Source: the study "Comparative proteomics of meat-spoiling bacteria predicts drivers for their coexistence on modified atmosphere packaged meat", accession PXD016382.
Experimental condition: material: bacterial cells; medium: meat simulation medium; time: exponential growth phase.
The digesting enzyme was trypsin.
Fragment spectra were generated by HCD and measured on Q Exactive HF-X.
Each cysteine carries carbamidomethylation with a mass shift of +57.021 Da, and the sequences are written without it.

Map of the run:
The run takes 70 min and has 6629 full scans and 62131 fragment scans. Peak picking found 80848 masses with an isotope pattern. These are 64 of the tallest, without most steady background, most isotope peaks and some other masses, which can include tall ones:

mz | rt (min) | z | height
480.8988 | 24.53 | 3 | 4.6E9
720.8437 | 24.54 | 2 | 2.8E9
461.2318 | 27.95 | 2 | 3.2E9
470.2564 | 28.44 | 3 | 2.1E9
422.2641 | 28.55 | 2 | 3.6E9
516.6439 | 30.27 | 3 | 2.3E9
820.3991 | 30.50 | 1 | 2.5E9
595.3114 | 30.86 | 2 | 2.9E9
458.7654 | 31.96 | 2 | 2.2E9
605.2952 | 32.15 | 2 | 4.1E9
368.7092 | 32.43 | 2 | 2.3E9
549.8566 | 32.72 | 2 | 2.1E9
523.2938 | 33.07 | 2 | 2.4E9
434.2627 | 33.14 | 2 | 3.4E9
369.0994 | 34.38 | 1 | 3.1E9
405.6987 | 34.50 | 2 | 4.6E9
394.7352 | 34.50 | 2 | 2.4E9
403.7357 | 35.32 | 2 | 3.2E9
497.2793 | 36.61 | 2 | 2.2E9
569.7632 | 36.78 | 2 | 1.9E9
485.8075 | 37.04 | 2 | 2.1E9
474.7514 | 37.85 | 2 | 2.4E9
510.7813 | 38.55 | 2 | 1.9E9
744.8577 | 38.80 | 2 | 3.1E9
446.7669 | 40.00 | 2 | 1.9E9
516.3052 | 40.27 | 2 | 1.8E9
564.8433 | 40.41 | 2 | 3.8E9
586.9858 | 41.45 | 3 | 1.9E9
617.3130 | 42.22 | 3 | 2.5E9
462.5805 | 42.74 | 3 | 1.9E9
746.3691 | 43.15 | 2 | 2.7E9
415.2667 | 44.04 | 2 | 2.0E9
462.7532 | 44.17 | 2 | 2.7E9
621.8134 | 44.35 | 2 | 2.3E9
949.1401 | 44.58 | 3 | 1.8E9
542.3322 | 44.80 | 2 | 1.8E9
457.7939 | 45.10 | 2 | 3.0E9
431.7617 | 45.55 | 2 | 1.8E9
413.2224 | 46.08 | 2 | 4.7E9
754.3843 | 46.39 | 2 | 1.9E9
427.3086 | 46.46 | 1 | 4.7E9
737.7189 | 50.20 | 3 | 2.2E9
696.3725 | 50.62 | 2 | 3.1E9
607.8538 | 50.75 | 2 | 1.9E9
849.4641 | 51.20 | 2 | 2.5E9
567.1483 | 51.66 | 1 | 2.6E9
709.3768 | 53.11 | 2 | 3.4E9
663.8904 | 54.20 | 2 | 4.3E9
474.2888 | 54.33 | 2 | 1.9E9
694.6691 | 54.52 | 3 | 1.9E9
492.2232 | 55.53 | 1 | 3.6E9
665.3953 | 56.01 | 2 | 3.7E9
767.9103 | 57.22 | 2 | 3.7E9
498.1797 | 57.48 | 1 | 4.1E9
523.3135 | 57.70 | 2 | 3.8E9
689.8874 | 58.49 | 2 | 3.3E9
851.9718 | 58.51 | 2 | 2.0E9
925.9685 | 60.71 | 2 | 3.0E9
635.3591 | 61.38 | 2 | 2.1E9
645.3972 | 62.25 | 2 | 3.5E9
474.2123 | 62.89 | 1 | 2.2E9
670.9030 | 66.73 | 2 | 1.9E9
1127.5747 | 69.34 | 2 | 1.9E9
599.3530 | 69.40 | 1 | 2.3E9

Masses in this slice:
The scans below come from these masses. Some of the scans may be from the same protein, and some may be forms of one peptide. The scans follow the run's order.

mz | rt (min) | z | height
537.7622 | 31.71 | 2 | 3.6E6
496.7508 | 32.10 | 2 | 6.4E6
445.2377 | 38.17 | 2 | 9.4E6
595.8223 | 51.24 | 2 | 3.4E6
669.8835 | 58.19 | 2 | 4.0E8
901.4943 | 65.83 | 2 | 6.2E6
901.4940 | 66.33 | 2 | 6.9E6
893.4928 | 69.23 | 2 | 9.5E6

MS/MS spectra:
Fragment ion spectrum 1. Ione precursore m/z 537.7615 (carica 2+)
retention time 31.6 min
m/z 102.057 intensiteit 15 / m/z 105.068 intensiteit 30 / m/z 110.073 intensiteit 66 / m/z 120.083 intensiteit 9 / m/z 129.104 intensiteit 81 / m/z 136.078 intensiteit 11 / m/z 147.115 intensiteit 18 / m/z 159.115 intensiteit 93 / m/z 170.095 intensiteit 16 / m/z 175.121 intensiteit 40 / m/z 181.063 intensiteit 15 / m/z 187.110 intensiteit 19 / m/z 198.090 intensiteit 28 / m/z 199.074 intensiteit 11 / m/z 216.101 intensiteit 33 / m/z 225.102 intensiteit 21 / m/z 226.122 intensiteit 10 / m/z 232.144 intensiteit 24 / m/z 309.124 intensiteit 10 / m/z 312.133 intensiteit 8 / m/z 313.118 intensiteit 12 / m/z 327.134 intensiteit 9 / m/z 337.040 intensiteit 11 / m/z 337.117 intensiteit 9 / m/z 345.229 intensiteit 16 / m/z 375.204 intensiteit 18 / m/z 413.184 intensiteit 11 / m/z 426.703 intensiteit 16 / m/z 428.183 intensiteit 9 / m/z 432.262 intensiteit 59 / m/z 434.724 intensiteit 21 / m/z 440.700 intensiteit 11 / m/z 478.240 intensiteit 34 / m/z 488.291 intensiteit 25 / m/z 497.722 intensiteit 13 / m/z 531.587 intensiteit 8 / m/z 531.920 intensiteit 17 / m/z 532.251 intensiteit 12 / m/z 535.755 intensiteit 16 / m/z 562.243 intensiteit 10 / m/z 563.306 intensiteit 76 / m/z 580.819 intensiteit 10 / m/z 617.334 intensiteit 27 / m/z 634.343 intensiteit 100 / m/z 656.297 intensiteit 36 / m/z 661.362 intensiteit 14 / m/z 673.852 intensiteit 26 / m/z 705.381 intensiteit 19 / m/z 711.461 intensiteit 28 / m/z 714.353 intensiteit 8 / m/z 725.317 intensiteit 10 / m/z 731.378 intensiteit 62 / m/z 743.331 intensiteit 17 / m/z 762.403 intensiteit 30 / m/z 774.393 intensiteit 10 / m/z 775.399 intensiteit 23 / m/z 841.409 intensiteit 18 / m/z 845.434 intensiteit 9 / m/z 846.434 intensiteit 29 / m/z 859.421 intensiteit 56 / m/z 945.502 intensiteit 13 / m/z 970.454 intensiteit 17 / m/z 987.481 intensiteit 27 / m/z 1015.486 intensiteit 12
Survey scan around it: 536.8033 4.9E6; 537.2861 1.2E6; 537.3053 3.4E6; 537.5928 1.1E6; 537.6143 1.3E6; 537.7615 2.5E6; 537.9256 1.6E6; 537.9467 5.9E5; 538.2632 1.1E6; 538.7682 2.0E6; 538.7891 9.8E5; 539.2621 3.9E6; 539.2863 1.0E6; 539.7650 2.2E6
Ion assignments: 634.343 is y6 | 563.306 is y5 | 432.262 is y4 | 859.421 is y9 | 175.121 is y1 | 216.101 is b2 | 762.403 is y8 | 198.090 is b2-H2O | 987.481 is y10 | 232.144 is y2 | 705.381 is y7 | 841.409 is y9-H2O | 970.454 is y10-NH3 | 345.229 is y3 | 313.118 is b3 | 199.074 is b2-NH3
First choice: SQN(-17.03)GAAMSIGR (highly likely)

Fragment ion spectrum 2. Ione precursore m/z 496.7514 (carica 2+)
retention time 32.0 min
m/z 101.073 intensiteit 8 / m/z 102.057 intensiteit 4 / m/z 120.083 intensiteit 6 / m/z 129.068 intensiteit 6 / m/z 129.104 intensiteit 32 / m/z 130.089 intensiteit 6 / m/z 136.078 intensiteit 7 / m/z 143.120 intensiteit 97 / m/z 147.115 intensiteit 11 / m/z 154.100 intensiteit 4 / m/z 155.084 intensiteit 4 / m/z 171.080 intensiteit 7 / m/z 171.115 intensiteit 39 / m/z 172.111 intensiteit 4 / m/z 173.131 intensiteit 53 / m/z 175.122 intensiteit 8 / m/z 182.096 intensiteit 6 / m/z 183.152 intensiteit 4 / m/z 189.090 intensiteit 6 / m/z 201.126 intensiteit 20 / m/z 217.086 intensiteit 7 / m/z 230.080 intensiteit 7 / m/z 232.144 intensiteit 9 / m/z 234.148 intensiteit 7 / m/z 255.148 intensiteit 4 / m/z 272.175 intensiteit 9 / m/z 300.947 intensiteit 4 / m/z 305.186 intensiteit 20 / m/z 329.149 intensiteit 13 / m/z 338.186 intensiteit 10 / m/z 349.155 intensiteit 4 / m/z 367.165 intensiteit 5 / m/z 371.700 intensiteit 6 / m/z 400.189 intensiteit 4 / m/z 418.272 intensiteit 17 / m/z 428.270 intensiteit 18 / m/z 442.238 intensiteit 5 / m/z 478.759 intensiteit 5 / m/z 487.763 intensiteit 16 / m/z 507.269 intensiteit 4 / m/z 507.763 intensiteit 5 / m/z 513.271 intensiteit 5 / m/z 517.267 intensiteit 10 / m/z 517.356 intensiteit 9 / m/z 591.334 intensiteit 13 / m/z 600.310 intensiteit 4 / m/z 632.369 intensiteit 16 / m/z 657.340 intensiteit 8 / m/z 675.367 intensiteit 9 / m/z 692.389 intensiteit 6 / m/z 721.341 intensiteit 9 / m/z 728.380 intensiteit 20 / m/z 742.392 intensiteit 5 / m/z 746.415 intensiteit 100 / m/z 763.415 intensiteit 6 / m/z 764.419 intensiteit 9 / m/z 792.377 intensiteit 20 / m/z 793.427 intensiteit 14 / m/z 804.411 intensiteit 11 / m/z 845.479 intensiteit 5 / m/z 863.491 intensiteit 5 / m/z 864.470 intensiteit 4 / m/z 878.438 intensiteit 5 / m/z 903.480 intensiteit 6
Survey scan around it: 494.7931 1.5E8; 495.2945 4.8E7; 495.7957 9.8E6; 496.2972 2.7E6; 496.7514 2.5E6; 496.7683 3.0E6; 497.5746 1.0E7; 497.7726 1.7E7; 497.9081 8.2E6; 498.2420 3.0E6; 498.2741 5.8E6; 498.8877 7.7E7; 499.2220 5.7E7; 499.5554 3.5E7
Ion assignments: 173.131 is a2 | 728.380 is y8-CH4SO | 201.126 is b2 | 792.377 is y8 | 232.144 is y2 | 721.341 is y7 | 657.340 is y7-CH4SO | 175.122 is y1
First choice: SIAGM(+15.99)GLDGR (more likely than not)

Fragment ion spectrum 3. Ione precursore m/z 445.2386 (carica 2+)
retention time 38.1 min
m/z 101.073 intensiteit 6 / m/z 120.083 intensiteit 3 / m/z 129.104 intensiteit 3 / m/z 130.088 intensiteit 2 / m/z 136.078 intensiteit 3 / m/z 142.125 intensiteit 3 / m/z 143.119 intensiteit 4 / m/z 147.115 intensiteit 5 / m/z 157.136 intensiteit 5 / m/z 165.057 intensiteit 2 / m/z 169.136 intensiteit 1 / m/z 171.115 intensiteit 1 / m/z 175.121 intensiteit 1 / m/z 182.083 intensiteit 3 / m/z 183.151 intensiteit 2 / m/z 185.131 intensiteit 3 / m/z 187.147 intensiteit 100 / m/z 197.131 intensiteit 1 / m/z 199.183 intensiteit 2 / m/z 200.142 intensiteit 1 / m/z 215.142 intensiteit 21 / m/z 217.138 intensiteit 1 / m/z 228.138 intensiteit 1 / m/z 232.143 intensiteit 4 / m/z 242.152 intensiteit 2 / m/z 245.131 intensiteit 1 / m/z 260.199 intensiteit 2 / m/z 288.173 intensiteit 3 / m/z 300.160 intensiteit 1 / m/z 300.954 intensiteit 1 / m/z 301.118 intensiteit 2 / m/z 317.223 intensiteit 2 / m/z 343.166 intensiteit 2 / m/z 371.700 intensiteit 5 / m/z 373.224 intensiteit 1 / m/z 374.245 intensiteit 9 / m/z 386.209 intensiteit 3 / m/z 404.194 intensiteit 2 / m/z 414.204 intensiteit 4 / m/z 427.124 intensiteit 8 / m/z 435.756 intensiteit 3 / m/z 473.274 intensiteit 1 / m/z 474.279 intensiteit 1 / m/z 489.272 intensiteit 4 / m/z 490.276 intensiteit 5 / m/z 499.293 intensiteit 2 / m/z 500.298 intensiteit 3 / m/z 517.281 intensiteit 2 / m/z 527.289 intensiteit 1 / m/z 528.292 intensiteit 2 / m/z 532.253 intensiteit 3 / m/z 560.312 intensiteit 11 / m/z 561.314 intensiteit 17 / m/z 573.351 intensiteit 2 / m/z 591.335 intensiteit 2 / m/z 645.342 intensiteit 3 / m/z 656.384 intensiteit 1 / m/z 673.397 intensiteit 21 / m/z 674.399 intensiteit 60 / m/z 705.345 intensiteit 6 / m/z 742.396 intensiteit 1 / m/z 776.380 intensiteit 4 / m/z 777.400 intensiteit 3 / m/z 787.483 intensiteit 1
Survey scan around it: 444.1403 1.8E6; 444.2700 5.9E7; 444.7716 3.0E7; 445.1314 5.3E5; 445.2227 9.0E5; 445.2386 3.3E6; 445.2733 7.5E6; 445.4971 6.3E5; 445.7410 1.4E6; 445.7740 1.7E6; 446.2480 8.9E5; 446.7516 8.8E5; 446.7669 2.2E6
Ion assignments: 705.345 is y7 | 157.136 is a2 | 776.380 is y8 | 232.143 is y2 | 185.131 is b2 | 517.281 is y5 | 242.152 is b3 | 175.121 is y1
First choice: IAGMGLDGR (more likely than not)

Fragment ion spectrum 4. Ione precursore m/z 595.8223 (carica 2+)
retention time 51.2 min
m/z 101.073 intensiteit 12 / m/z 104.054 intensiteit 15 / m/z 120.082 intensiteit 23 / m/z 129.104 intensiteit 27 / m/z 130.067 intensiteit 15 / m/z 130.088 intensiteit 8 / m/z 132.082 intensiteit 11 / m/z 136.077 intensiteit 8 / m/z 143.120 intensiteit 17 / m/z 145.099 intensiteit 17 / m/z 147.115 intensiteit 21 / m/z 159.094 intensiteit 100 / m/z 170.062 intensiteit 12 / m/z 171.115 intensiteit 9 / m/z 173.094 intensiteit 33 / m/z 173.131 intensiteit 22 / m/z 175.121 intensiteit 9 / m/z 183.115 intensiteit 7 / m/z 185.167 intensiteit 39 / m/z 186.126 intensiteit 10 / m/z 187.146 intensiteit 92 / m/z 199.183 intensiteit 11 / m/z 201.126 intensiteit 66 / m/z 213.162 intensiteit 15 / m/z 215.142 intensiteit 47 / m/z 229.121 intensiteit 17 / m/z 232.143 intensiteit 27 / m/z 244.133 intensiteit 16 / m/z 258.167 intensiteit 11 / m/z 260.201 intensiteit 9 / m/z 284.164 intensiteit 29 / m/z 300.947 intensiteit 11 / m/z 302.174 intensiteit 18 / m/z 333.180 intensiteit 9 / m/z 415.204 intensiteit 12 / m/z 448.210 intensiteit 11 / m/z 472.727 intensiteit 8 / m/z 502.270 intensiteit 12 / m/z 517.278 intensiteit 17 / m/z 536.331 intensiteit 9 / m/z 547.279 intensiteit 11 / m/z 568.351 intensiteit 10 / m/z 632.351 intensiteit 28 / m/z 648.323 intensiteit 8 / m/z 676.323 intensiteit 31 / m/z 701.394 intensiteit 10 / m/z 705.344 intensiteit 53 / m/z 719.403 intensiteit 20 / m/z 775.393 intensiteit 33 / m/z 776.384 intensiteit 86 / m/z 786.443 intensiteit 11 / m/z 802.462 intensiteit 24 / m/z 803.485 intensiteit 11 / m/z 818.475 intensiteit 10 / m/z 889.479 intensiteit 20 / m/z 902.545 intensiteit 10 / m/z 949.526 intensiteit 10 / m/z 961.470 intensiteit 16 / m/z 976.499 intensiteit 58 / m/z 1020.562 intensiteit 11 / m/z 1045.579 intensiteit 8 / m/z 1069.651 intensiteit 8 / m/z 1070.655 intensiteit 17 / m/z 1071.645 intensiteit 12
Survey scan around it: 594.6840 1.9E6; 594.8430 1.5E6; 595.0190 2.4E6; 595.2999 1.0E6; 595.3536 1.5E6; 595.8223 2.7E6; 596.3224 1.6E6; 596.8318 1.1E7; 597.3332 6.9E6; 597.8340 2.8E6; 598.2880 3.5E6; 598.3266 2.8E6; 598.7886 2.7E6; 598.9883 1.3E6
Ion assignments: 187.146 is a2 | 776.384 is y8 | 976.499 is y10 | 705.344 is y7 | 215.142 is b2 | 284.164 is b3-H2O | 232.143 is y2 | 302.174 is b3 | 517.278 is y5 | 104.054 is immonium M | 175.121 is y1 | 648.323 is y6
First choice: TLSIAGMGLDGR (almost certain)

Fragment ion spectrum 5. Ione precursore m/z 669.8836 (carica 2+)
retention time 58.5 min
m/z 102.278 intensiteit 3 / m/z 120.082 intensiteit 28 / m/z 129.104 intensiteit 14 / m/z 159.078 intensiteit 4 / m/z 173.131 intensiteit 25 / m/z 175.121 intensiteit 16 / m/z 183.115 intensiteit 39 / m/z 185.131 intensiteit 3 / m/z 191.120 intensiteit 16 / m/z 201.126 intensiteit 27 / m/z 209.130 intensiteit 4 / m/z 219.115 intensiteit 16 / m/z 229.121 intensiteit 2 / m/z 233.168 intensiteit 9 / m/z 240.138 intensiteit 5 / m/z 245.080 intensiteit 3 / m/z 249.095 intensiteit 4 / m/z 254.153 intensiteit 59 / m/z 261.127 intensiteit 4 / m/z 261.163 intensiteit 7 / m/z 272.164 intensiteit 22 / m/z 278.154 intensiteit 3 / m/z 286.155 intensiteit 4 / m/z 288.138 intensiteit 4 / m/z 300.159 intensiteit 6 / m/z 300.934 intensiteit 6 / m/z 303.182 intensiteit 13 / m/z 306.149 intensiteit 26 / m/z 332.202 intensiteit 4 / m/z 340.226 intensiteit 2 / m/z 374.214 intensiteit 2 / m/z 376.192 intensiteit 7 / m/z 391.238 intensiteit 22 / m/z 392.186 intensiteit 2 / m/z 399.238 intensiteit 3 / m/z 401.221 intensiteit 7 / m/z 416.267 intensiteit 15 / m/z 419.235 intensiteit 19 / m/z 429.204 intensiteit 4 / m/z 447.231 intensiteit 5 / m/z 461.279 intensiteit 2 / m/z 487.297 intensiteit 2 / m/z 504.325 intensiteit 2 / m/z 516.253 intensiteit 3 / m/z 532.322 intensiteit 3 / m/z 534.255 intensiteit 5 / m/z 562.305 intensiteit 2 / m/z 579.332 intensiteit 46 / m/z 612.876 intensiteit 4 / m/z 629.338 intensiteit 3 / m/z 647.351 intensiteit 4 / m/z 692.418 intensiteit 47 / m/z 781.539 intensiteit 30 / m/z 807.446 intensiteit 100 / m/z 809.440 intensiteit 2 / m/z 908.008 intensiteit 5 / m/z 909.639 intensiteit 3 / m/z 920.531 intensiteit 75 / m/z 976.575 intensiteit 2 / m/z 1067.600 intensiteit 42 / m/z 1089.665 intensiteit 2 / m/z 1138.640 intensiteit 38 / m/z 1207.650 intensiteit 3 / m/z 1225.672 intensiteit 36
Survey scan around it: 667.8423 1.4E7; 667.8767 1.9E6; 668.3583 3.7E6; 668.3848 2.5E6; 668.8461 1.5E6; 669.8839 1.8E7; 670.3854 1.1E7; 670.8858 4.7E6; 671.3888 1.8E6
Ion assignments: 807.446 is y6 | 920.531 is y7 | 254.153 is b3-H2O | 692.418 is y5 | 579.332 is y4 | 1067.600 is y8 | 183.115 is b2-H2O | 1138.640 is y9 | 1225.672 is y10 | 120.082 is immonium F | 201.126 is b2 | 306.149 is internal-SAF | 173.131 is a2 | 391.238 is a4 | 272.164 is b3 | 419.235 is b4 | 175.121 is y1 | 219.115 is internal-AF | 191.120 is internal-AF-CO | 416.267 is y3 | 303.182 is y2 | 233.168 is internal-FL-CO | 261.163 is internal-FL | 401.221 is b4-H2O | 376.192 is internal-FLD | 447.231 is internal-AFLD | 647.351 is b6 | 288.138 is internal-SAF-H2O | 286.155 is y2-NH3 | 332.202 is internal-AFL | 159.078 is internal-SA | 399.238 is y3-NH3 | 629.338 is b6-H2O | 532.322 is b5 | 229.121 is internal-LD | 392.186 is internal-DIY | 562.305 is y4-NH3 | 504.325 is a5
First choice: ISAFLDIYIQR (almost certain)

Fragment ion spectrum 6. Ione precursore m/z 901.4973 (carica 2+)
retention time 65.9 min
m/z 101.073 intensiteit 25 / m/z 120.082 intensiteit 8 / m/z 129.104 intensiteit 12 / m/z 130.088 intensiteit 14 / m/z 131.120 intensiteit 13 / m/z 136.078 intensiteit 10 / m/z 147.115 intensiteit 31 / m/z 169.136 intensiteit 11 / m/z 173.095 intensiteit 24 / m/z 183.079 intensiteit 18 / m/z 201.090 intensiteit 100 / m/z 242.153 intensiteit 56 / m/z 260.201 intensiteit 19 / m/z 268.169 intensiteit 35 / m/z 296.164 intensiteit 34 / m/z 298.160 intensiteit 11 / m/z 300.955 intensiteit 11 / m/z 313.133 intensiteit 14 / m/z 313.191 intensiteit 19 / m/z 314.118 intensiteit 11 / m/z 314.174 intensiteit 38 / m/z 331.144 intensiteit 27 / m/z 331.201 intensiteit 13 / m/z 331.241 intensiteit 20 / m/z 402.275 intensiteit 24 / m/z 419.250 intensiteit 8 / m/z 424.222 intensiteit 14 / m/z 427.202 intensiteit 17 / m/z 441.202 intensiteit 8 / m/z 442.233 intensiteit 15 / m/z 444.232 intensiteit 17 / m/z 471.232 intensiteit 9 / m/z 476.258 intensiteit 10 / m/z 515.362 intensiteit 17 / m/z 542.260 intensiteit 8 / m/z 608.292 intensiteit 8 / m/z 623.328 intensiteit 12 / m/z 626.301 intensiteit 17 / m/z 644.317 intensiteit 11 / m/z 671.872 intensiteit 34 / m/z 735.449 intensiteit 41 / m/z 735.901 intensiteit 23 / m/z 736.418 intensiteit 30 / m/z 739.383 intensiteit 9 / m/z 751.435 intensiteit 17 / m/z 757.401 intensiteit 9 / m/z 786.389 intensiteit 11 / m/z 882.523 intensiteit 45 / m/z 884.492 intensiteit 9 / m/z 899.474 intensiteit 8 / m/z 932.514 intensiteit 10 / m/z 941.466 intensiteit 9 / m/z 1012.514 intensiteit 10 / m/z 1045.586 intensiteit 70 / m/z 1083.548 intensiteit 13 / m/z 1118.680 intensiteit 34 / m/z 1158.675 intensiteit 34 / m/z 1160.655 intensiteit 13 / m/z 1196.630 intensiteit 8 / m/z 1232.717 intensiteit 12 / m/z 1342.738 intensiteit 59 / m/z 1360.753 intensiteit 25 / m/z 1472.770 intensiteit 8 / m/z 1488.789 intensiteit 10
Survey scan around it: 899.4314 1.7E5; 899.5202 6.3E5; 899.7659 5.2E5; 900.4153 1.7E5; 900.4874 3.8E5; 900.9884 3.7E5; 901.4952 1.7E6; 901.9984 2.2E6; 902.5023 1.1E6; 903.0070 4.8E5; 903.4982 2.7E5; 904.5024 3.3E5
Ion assignments: 201.090 is b2 | 1045.586 is y9 | 242.153 is internal-IQ | 882.523 is y8 | 735.449 is y7 | 314.174 is b3 | 296.164 is b3-H2O | 1158.675 is y10 | 147.115 is y1 | 331.144 is internal-QW(+15.99) | 101.073 is immonium Q | 1360.753 is y11 | 402.275 is y4 | 173.095 is a2 | 331.241 is y3 | 260.201 is y2 | 313.191 is internal-AIQ | 183.079 is b2-H2O | 626.301 is b5-H2O | 515.362 is y5 | 444.232 is internal-IQW(+15.99) | 442.233 is b4 | 130.088 is y1-NH3 | 424.222 is b4-H2O | 129.104 is y1-H2O | 644.317 is b5 | 1488.789 is y12 | 136.078 is immonium Y | 757.401 is b6 | 739.383 is b6-H2O | 120.082 is immonium F
First choice: EAIQW(+15.99)LYFGYLAAIK (highly likely)

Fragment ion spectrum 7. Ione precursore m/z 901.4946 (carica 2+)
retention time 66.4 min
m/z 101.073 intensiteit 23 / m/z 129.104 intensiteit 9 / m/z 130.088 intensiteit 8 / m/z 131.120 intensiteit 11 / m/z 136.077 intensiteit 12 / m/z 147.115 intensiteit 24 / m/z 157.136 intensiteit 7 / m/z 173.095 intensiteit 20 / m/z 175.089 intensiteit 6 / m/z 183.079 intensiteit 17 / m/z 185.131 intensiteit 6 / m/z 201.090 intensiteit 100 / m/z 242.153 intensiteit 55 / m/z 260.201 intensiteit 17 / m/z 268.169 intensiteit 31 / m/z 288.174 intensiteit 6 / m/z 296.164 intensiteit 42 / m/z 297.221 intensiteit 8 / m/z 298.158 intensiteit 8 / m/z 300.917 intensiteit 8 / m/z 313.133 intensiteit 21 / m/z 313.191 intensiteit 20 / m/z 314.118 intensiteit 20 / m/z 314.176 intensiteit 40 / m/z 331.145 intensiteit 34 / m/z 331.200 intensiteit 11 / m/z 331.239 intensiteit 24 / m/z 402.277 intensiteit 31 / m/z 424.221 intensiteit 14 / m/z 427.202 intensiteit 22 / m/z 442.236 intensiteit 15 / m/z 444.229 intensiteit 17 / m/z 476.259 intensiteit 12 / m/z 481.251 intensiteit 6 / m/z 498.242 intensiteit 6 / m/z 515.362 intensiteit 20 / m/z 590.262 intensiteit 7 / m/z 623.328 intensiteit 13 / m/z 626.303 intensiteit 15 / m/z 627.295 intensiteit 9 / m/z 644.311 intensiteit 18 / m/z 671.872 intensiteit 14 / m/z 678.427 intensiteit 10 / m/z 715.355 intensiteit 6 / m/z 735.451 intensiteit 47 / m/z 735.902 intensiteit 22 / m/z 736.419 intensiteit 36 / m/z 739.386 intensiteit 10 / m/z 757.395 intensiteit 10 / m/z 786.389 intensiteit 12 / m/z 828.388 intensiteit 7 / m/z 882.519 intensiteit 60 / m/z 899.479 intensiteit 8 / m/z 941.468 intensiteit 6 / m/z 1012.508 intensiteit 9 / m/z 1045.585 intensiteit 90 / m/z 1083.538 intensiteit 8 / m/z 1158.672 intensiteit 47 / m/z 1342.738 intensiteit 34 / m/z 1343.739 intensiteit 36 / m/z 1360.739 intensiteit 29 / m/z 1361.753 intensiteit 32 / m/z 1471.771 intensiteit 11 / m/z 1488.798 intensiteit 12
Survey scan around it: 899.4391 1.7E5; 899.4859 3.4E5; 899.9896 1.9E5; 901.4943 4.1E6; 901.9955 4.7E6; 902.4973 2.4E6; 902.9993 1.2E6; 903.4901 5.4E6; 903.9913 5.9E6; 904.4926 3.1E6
Same precursor as scan 6 and at about the same time. The peaks in common include scan 6's y4, y5, y7, y8, y9, y10, y11 and y12.
Ion assignments: 201.090 is b2 | 1045.585 is y9 | 882.519 is y8 | 242.153 is internal-IQ | 735.451 is y7 | 1158.672 is y10 | 296.164 is b3-H2O | 314.176 is b3 | 331.145 is internal-QW(+15.99) | 1361.753 is y11 isotope | 402.277 is y4 | 1360.739 is y11 | 331.239 is y3 | 147.115 is y1 | 101.073 is immonium Q | 313.191 is internal-AIQ | 515.362 is y5 | 173.095 is a2 | 644.311 is b5 | 260.201 is y2 | 444.229 is internal-IQW(+15.99) | 183.079 is b2-H2O | 442.236 is b4 | 626.303 is b5-H2O | 424.221 is b4-H2O | 1488.798 is y12 | 136.077 is immonium Y | 1471.771 is y12-NH3 | 739.386 is b6-H2O | 678.427 is y6 | 757.395 is b6 | 129.104 is y1-H2O | 130.088 is y1-NH3 | 157.136 is internal-AI-CO | 481.251 is internal-LYFG | 185.131 is internal-AI
First choice: EAIQW(+15.99)LYFGYLAAIK (highly likely)

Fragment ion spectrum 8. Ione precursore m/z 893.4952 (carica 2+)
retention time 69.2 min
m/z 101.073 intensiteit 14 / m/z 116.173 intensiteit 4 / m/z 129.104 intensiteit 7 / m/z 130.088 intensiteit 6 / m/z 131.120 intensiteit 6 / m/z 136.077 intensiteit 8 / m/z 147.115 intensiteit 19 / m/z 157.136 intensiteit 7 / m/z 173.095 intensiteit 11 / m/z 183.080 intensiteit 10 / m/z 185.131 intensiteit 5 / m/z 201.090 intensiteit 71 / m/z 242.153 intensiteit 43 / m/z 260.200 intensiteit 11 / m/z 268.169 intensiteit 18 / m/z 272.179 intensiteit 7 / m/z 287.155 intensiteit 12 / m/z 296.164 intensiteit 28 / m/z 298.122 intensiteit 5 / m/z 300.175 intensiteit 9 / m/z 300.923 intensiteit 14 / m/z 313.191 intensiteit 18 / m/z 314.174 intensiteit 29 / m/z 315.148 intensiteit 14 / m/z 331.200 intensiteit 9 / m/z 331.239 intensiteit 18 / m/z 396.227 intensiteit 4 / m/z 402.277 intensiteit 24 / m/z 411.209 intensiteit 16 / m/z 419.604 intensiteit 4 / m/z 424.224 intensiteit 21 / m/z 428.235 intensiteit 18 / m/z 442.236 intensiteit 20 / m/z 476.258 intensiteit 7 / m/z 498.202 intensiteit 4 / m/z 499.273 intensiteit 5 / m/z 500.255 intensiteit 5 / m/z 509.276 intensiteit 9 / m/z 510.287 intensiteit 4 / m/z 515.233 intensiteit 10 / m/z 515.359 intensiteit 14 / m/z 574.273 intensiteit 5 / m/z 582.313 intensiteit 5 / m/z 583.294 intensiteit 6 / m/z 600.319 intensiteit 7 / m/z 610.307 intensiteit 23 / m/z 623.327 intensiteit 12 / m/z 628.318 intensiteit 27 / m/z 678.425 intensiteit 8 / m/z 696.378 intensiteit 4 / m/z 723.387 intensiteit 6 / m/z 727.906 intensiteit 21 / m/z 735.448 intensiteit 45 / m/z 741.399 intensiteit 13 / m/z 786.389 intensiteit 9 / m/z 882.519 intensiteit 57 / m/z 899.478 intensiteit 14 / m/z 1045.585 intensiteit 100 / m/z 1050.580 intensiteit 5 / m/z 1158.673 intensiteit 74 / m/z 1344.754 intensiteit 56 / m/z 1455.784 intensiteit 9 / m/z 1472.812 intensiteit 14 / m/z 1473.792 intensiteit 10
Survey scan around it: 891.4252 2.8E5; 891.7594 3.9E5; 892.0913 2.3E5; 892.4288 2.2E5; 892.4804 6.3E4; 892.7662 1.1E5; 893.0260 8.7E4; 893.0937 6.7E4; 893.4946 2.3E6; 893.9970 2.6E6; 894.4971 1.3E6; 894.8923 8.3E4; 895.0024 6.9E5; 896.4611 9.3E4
Relative to scan 7, this peptide measures about 16.00 Da lighter. Shared peaks include scan 7's y3, y4, y5, y6, y7, y8, y9 and y10. Moved by the same mass: scan 7's b5 to 628.318, b6 to 741.399, y11 to 1344.754, y12 to 1472.812.
Ion assignments: 1045.585 is y9 | 1158.673 is y10 | 201.090 is b2 | 882.519 is y8 | 1344.754 is y11 | 735.448 is y7 | 242.153 is internal-IQ | 314.174 is b3 | 296.164 is b3-H2O | 628.318 is b5 | 402.277 is y4 | 610.307 is b5-H2O | 424.224 is b4-H2O | 442.236 is b4 | 147.115 is y1 | 313.191 is internal-AIQ | 428.235 is internal-IQW | 331.239 is y3 | 515.359 is y5 | 1472.812 is y12 | 315.148 is internal-QW | 101.073 is immonium Q | 741.399 is b6 | 287.155 is internal-QW-CO | 260.200 is y2 | 173.095 is a2 | 183.080 is b2-H2O | 1455.784 is y12-NH3 | 300.175 is internal-WL | 136.077 is immonium Y | 678.425 is y6 | 600.319 is a5 | 272.179 is internal-WL-CO | 129.104 is y1-H2O | 157.136 is internal-AI-CO | 130.088 is y1-NH3 | 723.387 is b6-H2O | 185.131 is internal-AI | 499.273 is internal-AIQW
First choice: EAIQWLYFGYLAAIK (almost certain)

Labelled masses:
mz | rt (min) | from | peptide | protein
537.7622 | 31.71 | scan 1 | SQN(-17.03)GAAMSIGR | pflB
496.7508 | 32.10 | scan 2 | SIAGM(+15.99)GLDGR (uncertain) | pflB, if the peptide is right
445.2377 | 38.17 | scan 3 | IAGMGLDGR (uncertain) | pflB, if the peptide is right
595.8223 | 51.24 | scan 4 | TLSIAGMGLDGR | pflB
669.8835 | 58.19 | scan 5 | ISAFLDIYIQR | pflB
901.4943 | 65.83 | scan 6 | EAIQW(+15.99)LYFGYLAAIK | pflB
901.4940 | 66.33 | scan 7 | EAIQW(+15.99)LYFGYLAAIK | pflB
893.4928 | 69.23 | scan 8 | EAIQWLYFGYLAAIK | pflB

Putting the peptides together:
- Scans 1, 4, 5, 6, 7 and 8: 4 peptides of Formate acetyltransferase (pflB, A0AAW9KBM5). These scans cover residues 242-278 and 324-335 of its 748 residues. Scans 2 and 3 may belong here too.